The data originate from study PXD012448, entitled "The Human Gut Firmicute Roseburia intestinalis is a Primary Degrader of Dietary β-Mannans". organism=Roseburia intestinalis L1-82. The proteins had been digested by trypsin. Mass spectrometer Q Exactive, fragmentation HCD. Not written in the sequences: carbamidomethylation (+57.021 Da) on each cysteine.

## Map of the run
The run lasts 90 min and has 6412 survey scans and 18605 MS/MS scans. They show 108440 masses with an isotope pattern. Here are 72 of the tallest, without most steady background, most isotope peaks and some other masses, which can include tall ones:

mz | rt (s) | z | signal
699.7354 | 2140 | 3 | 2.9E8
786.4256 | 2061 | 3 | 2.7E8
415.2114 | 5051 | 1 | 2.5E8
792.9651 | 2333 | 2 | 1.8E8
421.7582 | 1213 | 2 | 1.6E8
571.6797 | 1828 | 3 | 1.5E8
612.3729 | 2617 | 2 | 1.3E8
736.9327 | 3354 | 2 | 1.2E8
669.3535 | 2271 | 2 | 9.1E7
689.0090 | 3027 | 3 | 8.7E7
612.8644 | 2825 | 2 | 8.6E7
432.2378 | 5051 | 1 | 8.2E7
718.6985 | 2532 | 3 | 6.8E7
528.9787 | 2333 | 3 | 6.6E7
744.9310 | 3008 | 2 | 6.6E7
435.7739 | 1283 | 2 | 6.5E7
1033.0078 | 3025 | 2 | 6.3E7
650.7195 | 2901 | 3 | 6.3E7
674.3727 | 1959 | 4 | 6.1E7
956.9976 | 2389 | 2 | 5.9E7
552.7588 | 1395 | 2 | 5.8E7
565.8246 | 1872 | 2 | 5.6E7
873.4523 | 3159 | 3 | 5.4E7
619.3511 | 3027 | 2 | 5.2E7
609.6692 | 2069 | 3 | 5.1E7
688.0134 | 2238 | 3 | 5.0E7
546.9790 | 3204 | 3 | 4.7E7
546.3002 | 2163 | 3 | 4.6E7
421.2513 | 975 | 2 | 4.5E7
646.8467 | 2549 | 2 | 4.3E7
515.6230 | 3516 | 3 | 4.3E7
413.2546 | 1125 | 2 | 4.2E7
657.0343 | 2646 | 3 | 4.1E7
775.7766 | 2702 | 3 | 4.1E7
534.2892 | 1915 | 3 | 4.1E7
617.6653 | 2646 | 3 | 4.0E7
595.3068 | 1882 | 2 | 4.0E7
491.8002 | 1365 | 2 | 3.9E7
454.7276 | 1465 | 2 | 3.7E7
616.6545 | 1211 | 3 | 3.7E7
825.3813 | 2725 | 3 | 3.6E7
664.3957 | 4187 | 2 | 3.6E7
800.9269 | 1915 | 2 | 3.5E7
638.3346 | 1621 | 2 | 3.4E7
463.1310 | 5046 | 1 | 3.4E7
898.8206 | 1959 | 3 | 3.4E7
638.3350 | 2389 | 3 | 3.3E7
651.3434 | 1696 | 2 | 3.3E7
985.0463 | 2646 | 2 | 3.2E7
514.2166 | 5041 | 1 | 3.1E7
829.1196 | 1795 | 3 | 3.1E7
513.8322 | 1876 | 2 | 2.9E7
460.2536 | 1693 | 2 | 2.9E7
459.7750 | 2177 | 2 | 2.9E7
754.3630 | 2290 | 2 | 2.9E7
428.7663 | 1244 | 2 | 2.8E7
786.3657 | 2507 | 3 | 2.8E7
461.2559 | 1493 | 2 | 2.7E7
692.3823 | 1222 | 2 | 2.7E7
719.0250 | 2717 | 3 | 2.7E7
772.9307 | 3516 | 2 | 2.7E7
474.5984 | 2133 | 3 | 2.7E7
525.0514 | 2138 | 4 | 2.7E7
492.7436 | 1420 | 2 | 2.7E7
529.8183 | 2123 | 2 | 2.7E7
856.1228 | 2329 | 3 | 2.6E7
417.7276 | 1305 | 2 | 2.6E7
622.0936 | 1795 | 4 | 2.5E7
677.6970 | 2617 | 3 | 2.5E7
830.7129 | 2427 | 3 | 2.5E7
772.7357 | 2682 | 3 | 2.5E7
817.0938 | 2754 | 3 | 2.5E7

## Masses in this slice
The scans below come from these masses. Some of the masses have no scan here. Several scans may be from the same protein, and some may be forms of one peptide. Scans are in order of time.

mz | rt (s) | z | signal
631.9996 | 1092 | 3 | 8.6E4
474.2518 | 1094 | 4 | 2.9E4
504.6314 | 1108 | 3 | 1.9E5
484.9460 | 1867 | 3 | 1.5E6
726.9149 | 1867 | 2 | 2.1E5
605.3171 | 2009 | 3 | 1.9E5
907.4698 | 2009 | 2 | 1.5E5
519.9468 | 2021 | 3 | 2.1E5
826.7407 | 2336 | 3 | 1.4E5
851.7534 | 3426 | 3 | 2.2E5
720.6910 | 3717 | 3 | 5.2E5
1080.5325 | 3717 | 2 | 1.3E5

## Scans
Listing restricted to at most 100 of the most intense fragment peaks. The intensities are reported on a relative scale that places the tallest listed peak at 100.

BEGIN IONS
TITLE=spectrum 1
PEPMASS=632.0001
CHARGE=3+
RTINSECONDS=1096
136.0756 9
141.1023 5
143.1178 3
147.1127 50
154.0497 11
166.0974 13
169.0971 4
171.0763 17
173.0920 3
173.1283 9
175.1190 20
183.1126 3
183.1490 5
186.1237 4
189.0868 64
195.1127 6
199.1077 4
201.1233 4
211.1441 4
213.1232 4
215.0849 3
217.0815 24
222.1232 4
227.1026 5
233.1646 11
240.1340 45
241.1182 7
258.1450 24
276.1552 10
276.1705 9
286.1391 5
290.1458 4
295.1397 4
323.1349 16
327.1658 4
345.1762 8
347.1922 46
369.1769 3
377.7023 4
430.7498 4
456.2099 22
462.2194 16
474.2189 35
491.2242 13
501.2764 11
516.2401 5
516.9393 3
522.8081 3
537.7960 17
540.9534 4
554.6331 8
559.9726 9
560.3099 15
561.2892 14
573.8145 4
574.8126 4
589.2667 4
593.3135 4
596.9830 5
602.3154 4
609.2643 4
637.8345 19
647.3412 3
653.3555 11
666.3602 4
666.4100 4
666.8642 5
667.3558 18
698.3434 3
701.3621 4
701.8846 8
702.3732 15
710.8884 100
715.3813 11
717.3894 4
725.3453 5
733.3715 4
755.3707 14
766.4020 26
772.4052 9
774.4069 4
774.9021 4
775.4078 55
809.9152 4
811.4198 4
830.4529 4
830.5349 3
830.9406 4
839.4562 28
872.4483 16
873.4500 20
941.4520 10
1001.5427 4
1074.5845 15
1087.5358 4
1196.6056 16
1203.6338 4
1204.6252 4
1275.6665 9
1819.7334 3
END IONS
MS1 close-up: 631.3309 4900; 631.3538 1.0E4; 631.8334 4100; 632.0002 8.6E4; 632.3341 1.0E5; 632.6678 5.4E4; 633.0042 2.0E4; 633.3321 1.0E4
Candidate peptides:
1. SEKEPLRIWGHVDAEK (high)
Source protein: Aspartate-semialdehyde dehydrogenase (asd, C7GFF4)
Labelled peaks: 147.1127 y1+, 173.0920 b3++, 183.1490 internal PL-CO, 189.0868 a2+, 199.1077 internal EP-CO, 211.1441 internal PL, 217.0815 b2+, 227.1026 internal EP, 258.1450 y2-H2O+, 276.1552 y2+, 286.1391 b5++, 327.1658 b3-H2O+, 345.1762 b3+, 347.1922 y3+, 456.2099 b4-H2O+, 462.2194 y4+, 474.2189 b4+, 559.9726 y14+++, 560.3099 y14+++ M+1, 561.2892 y5+, 653.3555 y11-H2O++, 666.4100 internal PLRIW, 667.3558 b11++, 698.3434 y6+, 701.8846 y12-H2O++, 702.3732 y12-NH3++, 710.8884 y12++, 755.3707 y7+, 766.4020 y13-H2O++, 774.4069 b13++, 774.9021 b13++ M+1, 775.4078 y13++, 809.9152 b14++, 830.4529 y14-H2O++, 830.9406 y14-NH3++, 839.4562 y14++, 941.4520 y8+

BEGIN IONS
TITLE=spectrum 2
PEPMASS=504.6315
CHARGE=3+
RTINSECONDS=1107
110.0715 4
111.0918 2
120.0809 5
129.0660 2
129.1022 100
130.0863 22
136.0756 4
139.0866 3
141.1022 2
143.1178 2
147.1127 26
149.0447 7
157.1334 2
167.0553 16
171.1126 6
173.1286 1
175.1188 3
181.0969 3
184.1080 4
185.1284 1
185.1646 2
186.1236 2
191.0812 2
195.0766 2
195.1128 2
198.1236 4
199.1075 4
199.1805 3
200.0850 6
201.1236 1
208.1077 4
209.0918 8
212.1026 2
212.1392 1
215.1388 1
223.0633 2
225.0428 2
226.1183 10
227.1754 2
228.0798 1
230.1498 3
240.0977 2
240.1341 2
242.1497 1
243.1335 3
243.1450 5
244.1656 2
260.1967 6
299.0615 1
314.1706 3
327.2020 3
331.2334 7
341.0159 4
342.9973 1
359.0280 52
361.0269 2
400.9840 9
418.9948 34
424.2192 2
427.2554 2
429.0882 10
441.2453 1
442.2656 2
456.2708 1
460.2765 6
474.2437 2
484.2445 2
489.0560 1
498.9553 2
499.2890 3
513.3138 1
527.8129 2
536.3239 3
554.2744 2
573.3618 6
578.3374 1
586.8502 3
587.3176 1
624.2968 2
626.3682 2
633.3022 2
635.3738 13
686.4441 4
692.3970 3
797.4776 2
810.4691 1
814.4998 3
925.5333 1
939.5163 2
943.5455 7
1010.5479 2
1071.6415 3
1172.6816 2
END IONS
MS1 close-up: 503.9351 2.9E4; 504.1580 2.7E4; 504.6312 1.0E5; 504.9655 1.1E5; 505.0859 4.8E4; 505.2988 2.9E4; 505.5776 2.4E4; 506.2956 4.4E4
Candidate peptides:
1. KNPTKEQLIEALK (high)
Source protein: Aspartate-semialdehyde dehydrogenase (asd, C7GFF4)
Labelled peaks: 129.1022 y1-H2O+, 130.0863 y1-NH3+, 147.1127 y1+, 226.1183 b2-NH3+, 243.1450 b2+, 260.1967 y2+, 314.1706 internal IEA, 327.2020 internal PTK, 331.2334 y3+, 424.2192 b4-NH3+, 427.2554 internal LIEA, 441.2453 b4+, 442.2656 y4-H2O+, 460.2765 y4+, 498.9553 prec-NH3+++, 499.2890 internal KEQL, 527.8129 y9-NH3++, 536.3239 y9++, 573.3618 y5+, 578.3374 y10-NH3++, 586.8502 y10++, 626.3682 y11-H2O++, 635.3738 y11++, 686.4441 y6+, 692.3970 y12++, 797.4776 y7-NH3+, 814.4998 y7+, 925.5333 y8-H2O+, 939.5163 b8+, 943.5455 y8+, 1071.6415 y9+, 1172.6816 y10+

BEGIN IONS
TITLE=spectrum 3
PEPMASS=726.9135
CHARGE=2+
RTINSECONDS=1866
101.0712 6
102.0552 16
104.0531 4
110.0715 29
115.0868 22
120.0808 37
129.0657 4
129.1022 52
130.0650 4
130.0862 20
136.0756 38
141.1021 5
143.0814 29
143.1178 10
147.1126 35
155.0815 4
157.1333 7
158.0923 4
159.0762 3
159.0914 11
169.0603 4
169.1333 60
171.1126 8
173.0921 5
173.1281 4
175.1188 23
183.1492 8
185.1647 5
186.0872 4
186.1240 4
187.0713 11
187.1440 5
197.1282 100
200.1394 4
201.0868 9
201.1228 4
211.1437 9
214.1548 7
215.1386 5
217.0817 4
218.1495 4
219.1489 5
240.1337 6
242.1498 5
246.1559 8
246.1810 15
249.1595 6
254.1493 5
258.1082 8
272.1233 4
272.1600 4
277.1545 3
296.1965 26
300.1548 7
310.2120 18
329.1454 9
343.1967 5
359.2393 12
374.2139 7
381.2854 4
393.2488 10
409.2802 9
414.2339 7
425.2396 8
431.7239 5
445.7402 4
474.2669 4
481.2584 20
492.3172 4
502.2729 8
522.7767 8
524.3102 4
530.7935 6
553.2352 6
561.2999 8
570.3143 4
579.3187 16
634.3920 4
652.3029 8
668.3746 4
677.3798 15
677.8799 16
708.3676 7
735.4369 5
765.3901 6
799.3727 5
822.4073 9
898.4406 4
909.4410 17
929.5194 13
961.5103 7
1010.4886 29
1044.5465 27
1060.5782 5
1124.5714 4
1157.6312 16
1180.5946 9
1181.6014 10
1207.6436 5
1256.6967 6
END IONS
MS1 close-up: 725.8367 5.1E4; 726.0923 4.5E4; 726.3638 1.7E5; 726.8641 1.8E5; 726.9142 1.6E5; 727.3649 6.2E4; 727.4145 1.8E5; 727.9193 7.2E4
Candidate peptides:
1. VPVLN[Deamidated]GHTAAVFVK (high)
Source protein: Aspartate-semialdehyde dehydrogenase (asd, C7GFF4)
Labelled peaks: 110.0715 Imm-H, 115.0868 internal AA-CO, 120.0808 Imm-F, 129.1022 y1-H2O+, 130.0862 y1-NH3+, 143.0814 internal AA, 143.1178 internal AV-CO, 147.1126 y1+, 155.0815 internal TA-H2O, 169.1333 a2+, 171.1126 internal AV, 173.0921 internal TA, 197.1282 b2+, 242.1498 internal AAV, 246.1810 y2+, 296.1965 b3+, 310.2120 internal PVL, 343.1967 internal TAAV, 381.2854 a4+, 393.2488 y3+, 409.2802 b4+, 425.2396 internal PVLN[Deamidated], 445.7402 b9++, 481.2584 b10++, 492.3172 y4+, 522.7767 y10++, 524.3102 b5+, 530.7935 b11++, 570.3143 y11-H2O++, 579.3187 y11++, 634.3920 y6+, 668.3746 y13-H2O++, 677.3798 y13++, 677.8799 y13++ M+1, 735.4369 y7+, 929.5194 y9+, 961.5103 b10+, 1044.5465 y10+, 1060.5782 b11+, 1157.6312 y11+, 1207.6436 b12+, 1256.6967 y12+

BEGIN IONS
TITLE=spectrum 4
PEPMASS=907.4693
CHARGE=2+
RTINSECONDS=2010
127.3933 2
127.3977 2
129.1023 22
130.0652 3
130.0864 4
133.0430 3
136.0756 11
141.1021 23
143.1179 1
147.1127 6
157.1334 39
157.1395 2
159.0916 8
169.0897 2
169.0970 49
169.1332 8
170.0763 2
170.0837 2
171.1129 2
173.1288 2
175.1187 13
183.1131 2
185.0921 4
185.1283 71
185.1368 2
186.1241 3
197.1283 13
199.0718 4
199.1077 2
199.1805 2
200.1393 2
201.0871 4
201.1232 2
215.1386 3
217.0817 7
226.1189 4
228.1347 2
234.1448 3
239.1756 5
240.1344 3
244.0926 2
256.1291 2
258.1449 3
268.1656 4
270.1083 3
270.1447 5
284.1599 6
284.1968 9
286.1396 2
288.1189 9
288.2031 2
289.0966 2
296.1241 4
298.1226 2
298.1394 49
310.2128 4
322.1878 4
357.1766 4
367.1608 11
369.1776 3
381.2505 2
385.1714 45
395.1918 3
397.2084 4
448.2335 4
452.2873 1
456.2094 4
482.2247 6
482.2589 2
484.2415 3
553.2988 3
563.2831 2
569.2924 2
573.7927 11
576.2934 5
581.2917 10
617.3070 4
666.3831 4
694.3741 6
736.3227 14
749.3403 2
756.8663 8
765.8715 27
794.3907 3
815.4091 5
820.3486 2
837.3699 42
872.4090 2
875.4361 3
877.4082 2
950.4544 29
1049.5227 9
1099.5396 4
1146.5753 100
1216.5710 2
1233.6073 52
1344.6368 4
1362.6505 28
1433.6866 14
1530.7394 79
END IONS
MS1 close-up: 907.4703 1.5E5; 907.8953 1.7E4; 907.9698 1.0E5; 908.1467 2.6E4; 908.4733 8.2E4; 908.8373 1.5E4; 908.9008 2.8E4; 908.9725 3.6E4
Candidate peptides:
1. AIVPAESPVITCQCIR (high)
Source protein: Aspartate-semialdehyde dehydrogenase (asd, C7GFF4)
Labelled peaks: 133.0430 Imm-C(cam), 141.1021 internal PA-CO, 157.1334 a2+, 169.0970 internal PA, 169.1332 internal VP-CO, 175.1187 y1+, 185.0921 internal SP, 185.1283 b2+, 197.1283 internal VP, 199.0718 internal ES-H2O, 201.0871 internal AE, 215.1386 internal IT, 217.0817 internal ES, 268.1656 internal VPA, 270.1083 internal AES-H2O, 284.1599 internal SPV, 284.1968 b3+, 288.1189 internal AES, 288.2031 y2+, 289.0966 internal CQ, 298.1394 internal PAE, 310.2128 internal IVP, 381.2505 b4+, 385.1714 internal PAES, 397.2084 internal VPAE, 448.2335 y3+, 452.2873 b5+, 482.2247 internal PAESP, 573.7927 y9++, 576.2934 y4+, 581.2917 internal PAESPV, 617.3070 y10++, 736.3227 y5+, 756.8663 y13-H2O++, 765.8715 y13++, 815.4091 y14++, 820.3486 y6-NH3+, 837.3699 y6+, 950.4544 y7+, 1049.5227 y8+, 1146.5753 y9+, 1216.5710 y10-NH3+, 1233.6073 y10+, 1344.6368 y11-H2O+, 1362.6505 y11+, 1433.6866 y12+, 1530.7394 y13+

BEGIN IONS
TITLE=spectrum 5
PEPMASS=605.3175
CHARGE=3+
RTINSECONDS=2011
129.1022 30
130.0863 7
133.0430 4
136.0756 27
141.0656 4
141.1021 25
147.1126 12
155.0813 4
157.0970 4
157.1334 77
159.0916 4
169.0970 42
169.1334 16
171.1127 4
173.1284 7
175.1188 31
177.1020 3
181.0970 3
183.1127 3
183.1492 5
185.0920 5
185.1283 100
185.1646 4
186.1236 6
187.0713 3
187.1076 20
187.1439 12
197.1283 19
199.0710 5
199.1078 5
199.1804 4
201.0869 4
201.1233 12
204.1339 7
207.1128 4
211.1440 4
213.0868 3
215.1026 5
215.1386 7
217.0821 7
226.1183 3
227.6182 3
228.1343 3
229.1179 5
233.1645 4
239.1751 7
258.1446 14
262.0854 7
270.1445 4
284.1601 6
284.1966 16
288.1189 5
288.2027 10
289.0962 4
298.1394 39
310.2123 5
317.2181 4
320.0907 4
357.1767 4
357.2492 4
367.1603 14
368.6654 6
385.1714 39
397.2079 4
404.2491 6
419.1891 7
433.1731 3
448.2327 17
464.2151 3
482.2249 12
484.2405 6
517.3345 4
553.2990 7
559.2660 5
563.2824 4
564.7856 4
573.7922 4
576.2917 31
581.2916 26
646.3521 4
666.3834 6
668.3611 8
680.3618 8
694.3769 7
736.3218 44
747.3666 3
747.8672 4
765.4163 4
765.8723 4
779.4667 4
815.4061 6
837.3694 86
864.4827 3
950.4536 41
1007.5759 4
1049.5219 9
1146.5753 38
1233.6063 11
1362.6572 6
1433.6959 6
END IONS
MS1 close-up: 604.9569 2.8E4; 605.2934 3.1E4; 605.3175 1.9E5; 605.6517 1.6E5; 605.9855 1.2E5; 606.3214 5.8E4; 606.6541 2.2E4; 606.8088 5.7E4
Same neutral mass as scan 4, at another charge and at about the same time. Shared peaks include scan 4's y8+, y9+, y9++, y10+, y11+, y12+, y13++ and y14++.
Candidate peptides:
1. AIVPAESPVITCQCIR (high)
Source protein: Aspartate-semialdehyde dehydrogenase (asd, C7GFF4)
Labelled peaks: 133.0430 Imm-C(cam), 141.1021 internal PA-CO, 157.0970 internal SP-CO, 157.1334 a2+, 169.0970 internal PA, 169.1334 internal VP-CO, 175.1188 y1+, 185.0920 internal SP, 185.1283 b2+, 187.1439 internal IT-CO, 197.1283 internal VP, 199.0710 internal ES-H2O, 201.0869 internal AE, 215.1386 internal IT, 217.0821 internal ES, 262.0854 internal TC, 284.1601 internal SPV, 284.1966 b3+, 288.1189 internal AES, 288.2027 y2+, 289.0962 internal CQ, 298.1394 internal PAE, 310.2123 internal IVP, 368.6654 y5++, 385.1714 internal PAES, 397.2079 internal VPAE, 419.1891 y6++, 448.2327 y3+, 482.2249 internal PAESP, 559.2660 y4-NH3+, 564.7856 y9-H2O++, 573.7922 y9++, 576.2917 y4+, 581.2916 internal PAESPV, 668.3611 b7+, 736.3218 y5+, 765.4163 b8+, 765.8723 y13++, 815.4061 y14++, 837.3694 y6+, 864.4827 b9+, 950.4536 y7+, 1049.5219 y8+, 1146.5753 y9+, 1233.6063 y10+, 1362.6572 y11+, 1433.6959 y12+

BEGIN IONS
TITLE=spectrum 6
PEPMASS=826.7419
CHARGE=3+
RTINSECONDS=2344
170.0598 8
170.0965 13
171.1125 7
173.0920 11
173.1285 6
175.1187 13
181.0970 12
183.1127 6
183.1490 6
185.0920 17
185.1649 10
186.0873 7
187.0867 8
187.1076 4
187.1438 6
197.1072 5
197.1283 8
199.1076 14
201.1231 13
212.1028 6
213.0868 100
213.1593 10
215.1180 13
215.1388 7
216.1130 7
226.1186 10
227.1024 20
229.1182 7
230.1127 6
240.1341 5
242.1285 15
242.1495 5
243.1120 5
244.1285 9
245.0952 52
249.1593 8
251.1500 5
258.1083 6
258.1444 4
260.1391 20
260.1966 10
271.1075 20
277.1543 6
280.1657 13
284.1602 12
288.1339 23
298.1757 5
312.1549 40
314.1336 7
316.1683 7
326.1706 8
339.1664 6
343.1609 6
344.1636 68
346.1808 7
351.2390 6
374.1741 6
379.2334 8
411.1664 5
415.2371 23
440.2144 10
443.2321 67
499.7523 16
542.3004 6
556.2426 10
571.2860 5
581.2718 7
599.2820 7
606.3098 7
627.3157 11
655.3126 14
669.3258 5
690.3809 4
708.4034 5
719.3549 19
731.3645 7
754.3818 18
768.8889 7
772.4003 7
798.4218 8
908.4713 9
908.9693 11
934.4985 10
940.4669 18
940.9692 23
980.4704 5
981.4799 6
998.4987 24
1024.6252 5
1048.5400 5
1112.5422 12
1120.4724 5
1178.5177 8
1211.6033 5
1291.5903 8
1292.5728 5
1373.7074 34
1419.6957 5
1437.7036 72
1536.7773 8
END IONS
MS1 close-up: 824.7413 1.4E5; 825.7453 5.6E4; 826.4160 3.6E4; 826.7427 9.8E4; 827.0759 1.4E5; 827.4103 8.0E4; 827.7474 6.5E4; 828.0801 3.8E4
Candidate peptides:
1. WTPDVPM[Oxidation]VVPEVNPEHM[Oxidation]EVIK (fairly high)
Source protein: Aspartate-semialdehyde dehydrogenase (asd, C7GFF4)
Labelled peaks: 260.1391 a2+, 260.1966 y2+, 288.1339 b2+, 312.1549 internal PDV, 314.1336 internal TPD, 326.1706 internal VPE, 343.1609 internal EVN, 344.1636 internal VPM[Oxidation], 346.1808 internal M[Oxidation]VV, 440.2144 internal PEVN, 443.2321 internal VPM[Oxidation]V, 499.7523 y8++, 556.2426 internal PDVPM[Oxidation], 571.2860 a5+, 581.2718 b5-H2O+, 599.2820 b5+, 606.3098 y10++, 655.3126 internal PDVPM[Oxidation]V, 669.3258 internal PM[Oxidation]VVPE, 708.4034 y6-CH4SO+, 719.3549 y12++, 768.8889 y13++, 772.4003 y6+, 908.4713 y16-CH4SO++, 908.9693 y16-CH4SO++ M+1, 934.4985 y8-CH4SO+, 940.4669 y16++, 940.9692 y16++ M+1, 998.4987 y8+, 1048.5400 y9-CH4SO+, 1112.5422 y9+, 1211.6033 y10+, 1373.7074 y12-CH4SO+, 1419.6957 y12-H2O+, 1437.7036 y12+, 1536.7773 y13+

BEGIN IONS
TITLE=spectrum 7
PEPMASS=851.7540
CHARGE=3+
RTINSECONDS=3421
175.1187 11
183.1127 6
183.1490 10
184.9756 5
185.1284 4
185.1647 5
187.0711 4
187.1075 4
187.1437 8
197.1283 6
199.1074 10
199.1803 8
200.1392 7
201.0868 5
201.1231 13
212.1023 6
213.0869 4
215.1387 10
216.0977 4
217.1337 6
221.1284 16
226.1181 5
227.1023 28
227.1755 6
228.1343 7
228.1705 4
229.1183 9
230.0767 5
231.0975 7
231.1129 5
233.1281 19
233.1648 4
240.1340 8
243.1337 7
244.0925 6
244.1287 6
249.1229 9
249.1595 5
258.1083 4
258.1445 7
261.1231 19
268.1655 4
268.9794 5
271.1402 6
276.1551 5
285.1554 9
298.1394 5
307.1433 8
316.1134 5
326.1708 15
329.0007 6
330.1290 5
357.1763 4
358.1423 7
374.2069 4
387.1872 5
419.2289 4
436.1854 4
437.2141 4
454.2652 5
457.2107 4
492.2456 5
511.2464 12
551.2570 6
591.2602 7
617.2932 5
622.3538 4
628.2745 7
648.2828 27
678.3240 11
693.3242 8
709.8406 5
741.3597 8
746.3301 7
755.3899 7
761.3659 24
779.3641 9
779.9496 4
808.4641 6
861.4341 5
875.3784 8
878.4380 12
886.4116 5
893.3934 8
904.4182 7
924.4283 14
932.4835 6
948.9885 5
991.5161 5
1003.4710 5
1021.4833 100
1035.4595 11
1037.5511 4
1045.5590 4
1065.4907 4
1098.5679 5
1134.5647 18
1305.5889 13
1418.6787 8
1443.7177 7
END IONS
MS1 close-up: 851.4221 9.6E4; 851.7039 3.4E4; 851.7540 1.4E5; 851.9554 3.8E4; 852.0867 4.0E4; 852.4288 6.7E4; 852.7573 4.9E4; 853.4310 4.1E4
Candidate peptides:
1. TFKDWPEMVGNIIPYIGGEEEK selected as M+1 (high)
Source protein: Aspartate-semialdehyde dehydrogenase (asd, C7GFF4)
Labelled peaks: 221.1284 a2+, 228.1343 internal IGG, 231.1129 b2-H2O+, 244.0925 internal GGE, 249.1229 b2+, 258.1445 y2-H2O+, 271.1402 internal VGN, 276.1551 y2+, 285.1554 internal GNI, 316.1134 internal GEE, 357.1763 internal IGGE, 358.1423 internal PEM, 374.2069 internal IPY, 387.1872 y3-H2O+, 457.2107 internal PEMV, 492.2456 b4+, 511.2464 y9++, 591.2602 y5+, 617.2932 internal PYIGGE, 628.2745 internal PEMVGN, 648.2828 y6+, 678.3240 b5+, 709.8406 b12++, 761.3659 y7+, 886.4116 b7-H2O+, 904.4182 b7+, 924.4283 y8+, 1003.4710 y9-H2O+, 1021.4833 y9+, 1035.4595 b8+, 1134.5647 y10+, 1305.5889 b11+, 1418.6787 b12+

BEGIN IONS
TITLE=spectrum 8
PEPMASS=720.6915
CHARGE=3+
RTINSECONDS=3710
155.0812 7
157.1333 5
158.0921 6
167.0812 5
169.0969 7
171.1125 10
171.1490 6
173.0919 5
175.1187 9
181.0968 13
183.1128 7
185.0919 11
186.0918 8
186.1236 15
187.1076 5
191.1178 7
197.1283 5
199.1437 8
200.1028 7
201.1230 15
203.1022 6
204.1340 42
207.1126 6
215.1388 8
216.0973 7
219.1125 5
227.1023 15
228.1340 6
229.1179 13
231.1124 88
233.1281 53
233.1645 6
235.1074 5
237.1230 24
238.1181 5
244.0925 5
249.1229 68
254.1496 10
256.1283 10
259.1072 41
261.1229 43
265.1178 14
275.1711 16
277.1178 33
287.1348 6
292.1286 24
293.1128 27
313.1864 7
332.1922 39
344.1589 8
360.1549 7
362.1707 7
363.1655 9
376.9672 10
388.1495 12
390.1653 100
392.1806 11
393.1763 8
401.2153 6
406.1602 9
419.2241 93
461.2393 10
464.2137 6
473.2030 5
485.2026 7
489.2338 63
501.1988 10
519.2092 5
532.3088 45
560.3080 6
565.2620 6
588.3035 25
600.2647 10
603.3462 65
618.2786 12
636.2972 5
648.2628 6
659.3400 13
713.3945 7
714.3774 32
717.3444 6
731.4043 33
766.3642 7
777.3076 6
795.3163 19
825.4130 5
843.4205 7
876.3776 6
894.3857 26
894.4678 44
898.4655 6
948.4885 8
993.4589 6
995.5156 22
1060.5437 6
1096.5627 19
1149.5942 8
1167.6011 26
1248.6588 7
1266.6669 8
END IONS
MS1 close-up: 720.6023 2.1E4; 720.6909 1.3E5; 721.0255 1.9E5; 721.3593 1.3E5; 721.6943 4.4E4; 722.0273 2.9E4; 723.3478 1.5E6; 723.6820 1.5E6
Candidate peptides:
1. EFEPYEVVATTYQAISGAGK (high)
Source protein: Aspartate-semialdehyde dehydrogenase (asd, C7GFF4)
Labelled peaks: 155.0812 internal AT-H2O, 171.1125 internal VA, 171.1490 internal VV-CO, 173.0919 internal AT, 183.1128 internal IS-H2O, 185.0919 internal TT-H2O, 186.1236 y2-H2O+, 187.1076 y2-NH3+, 199.1437 internal VV, 200.1028 internal QA, 201.1230 internal IS, 203.1022 internal TT, 204.1340 y2+, 216.0973 internal SGA, 227.1023 internal EP, 229.1179 internal EV, 233.1281 internal PY-CO, 237.1230 internal TY-CO, 249.1229 a2+, 259.1072 b2-H2O+, 261.1229 internal PY, 265.1178 internal TY, 275.1711 y3+, 277.1178 b2+, 292.1286 internal YQ, 293.1128 internal YE, 313.1864 internal QAI, 332.1922 y4+, 363.1655 internal YQA, 388.1495 b3-H2O+, 390.1653 internal EPY, 392.1806 internal YEV, 393.1763 internal TYQ, 401.2153 y5-H2O+, 406.1602 b3+, 419.2241 y5+, 464.2137 internal TYQA, 485.2026 b4-H2O+, 489.2338 internal PYEV, 519.2092 internal EPYE, 532.3088 y6+, 588.3035 internal PYEVV, 603.3462 y7+, 648.2628 b5-H2O+, 659.3400 internal PYEVVA, 713.3945 y8-H2O+, 714.3774 y8-NH3+, 731.4043 y8+, 777.3076 b6-H2O+, 795.3163 b6+, 876.3776 b7-H2O+, 894.3857 b7+, 894.4678 y9+, 993.4589 b8+, 995.5156 y10+, 1096.5627 y11+, 1149.5942 y12-H2O+, 1167.6011 y12+, 1248.6588 y13-H2O+, 1266.6669 y13+

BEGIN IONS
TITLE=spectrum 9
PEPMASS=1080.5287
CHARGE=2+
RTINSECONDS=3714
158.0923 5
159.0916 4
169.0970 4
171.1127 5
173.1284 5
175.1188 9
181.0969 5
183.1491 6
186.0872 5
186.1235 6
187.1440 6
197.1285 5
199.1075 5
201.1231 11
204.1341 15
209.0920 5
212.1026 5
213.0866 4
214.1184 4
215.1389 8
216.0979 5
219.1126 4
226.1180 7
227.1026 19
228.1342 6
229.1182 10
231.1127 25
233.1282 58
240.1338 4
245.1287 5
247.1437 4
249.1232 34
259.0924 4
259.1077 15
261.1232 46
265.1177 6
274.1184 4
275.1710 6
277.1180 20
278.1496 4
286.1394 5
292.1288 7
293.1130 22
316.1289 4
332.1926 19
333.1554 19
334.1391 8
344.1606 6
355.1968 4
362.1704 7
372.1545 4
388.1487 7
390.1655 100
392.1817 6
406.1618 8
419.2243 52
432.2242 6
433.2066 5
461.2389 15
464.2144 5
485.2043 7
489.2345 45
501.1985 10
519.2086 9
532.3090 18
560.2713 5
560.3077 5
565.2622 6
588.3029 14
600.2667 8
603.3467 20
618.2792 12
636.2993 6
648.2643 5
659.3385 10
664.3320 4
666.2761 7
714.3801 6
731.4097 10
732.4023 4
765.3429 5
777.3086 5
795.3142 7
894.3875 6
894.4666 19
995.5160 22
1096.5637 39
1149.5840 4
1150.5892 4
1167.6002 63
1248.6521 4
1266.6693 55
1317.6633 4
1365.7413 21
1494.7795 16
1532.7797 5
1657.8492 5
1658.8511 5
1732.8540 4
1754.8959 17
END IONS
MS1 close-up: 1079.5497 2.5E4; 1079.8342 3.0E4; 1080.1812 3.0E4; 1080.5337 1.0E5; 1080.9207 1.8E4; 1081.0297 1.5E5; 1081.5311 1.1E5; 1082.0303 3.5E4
Same neutral mass as scan 8, in a different charge state and at about the same time. Recurring here: scan 8's y6+, y7+, y8+, y9+, y10+, y11+, y12+ and y13+.
Candidate peptides:
1. EFEPYEVVATTYQAISGAGK (high)
Source protein: Aspartate-semialdehyde dehydrogenase (asd, C7GFF4)
Labelled peaks: 171.1127 internal VA, 173.1284 internal IS-CO, 186.0872 internal GAG, 186.1235 y2-H2O+, 199.1075 internal EP-CO, 201.1231 internal IS, 204.1341 y2+, 209.0920 internal EP-H2O, 216.0979 internal SGA, 227.1026 internal EP, 229.1182 internal EV, 233.1282 internal PY-CO, 249.1232 a2+, 259.1077 b2-H2O+, 261.1232 internal PY, 265.1177 internal TY, 275.1710 y3+, 277.1180 b2+, 292.1288 internal YQ, 293.1130 internal YE, 332.1926 y4+, 372.1545 internal EPY-H2O, 388.1487 b3-H2O+, 390.1655 internal EPY, 392.1817 internal YEV, 406.1618 b3+, 419.2243 y5+, 464.2144 internal TYQA, 485.2043 b4-H2O+, 489.2345 internal PYEV, 519.2086 internal EPYE, 532.3090 y6+, 588.3029 internal PYEVV, 603.3467 y7+, 648.2643 b5-H2O+, 659.3385 internal PYEVVA, 666.2761 b5+, 714.3801 y8-NH3+, 731.4097 y8+, 777.3086 b6-H2O+, 795.3142 b6+, 894.3875 b7+, 894.4666 y9+, 995.5160 y10+, 1096.5637 y11+, 1149.5840 y12-H2O+, 1150.5892 y12-H2O+ M+1, 1167.6002 y12+, 1248.6521 y13-H2O+, 1266.6693 y13+, 1365.7413 y14+, 1494.7795 y15+, 1657.8492 y16+, 1658.8511 y16+ M+1, 1754.8959 y17+

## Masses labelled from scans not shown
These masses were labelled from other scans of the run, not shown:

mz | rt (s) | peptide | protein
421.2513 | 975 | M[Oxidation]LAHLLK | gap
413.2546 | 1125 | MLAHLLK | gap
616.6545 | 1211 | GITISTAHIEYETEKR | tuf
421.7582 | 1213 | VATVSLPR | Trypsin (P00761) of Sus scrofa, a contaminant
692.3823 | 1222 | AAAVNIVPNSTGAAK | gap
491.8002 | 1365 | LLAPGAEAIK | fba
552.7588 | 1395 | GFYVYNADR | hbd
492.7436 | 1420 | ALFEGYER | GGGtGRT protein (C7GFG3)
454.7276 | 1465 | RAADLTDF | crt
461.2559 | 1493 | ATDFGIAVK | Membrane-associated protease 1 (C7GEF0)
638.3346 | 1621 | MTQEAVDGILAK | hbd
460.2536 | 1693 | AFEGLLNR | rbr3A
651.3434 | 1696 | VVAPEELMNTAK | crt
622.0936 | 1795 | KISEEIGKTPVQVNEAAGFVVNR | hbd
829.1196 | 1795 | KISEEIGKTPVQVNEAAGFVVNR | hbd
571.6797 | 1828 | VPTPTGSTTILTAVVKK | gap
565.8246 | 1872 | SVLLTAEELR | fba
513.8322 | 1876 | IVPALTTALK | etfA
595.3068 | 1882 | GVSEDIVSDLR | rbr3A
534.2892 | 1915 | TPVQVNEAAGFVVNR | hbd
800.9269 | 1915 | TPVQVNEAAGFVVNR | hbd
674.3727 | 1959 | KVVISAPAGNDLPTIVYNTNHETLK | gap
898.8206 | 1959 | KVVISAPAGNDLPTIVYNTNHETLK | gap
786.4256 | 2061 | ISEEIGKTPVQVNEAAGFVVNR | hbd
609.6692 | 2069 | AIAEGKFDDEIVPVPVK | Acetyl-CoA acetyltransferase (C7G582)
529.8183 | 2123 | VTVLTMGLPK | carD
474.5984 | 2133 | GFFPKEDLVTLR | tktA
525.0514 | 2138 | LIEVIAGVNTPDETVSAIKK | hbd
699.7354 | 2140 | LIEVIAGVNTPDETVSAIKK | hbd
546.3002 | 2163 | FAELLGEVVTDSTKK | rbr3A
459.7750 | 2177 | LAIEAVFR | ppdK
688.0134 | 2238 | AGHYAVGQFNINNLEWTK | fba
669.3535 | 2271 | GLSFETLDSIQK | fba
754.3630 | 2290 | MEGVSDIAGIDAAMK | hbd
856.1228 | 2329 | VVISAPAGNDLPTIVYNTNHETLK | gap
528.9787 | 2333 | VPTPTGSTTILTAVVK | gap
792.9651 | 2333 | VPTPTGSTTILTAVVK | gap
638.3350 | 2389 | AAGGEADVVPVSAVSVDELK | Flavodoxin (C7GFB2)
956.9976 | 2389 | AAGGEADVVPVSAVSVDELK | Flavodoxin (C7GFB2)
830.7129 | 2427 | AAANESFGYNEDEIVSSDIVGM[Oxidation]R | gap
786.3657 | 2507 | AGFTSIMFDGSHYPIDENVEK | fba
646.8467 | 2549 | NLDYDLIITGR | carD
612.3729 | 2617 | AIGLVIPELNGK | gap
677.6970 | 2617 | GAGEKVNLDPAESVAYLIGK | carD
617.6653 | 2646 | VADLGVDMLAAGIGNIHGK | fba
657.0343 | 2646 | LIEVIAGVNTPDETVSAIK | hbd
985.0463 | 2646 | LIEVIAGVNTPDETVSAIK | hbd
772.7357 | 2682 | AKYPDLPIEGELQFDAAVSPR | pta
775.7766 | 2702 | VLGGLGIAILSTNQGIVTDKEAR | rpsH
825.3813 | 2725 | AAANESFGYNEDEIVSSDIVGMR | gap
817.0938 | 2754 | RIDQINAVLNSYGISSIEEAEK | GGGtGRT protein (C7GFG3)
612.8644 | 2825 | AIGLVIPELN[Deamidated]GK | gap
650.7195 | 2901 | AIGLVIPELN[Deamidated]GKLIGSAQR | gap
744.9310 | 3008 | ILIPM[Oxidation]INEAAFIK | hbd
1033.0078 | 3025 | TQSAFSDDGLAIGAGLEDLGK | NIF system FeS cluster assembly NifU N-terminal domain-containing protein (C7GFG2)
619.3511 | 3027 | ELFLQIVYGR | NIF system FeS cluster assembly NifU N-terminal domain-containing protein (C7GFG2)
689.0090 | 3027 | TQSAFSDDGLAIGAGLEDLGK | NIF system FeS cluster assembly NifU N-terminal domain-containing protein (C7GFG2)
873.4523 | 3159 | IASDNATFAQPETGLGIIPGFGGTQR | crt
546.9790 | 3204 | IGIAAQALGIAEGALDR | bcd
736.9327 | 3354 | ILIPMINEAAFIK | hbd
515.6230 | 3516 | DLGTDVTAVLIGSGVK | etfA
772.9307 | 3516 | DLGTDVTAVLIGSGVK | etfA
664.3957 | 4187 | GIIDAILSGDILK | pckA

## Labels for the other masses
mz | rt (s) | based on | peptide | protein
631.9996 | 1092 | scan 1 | SEKEPLRIWGHVDAEK | asd
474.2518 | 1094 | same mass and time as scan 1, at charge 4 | SEKEPLRIWGHVDAEK | asd
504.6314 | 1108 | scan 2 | KNPTKEQLIEALK | asd
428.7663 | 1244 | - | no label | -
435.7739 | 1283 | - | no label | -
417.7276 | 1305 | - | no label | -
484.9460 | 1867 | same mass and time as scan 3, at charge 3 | VPVLN[Deamidated]GHTAAVFVK | asd
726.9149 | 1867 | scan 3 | VPVLN[Deamidated]GHTAAVFVK | asd
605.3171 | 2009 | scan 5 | AIVPAESPVITCQCIR | asd
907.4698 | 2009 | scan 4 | AIVPAESPVITCQCIR | asd
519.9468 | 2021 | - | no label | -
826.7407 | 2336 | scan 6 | WTPDVPM[Oxidation]VVPEVNPEHM[Oxidation]EVIK | asd
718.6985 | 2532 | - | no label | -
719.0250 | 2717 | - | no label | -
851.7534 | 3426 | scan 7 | TFKDWPEMVGNIIPYIGGEEEK selected as M+1 | asd
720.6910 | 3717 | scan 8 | EFEPYEVVATTYQAISGAGK | asd
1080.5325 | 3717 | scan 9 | EFEPYEVVATTYQAISGAGK | asd
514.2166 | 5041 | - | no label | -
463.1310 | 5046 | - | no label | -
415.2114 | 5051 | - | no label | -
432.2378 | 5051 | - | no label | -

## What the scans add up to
- Scans 1, 2, 3, 4, 5, 6, 7, 8 and 9: 7 peptides of Aspartate-semialdehyde dehydrogenase (asd, C7GFF4). These scans cover residues 119-139, 172-229, 231-260 and 263-275 of its 363 residues.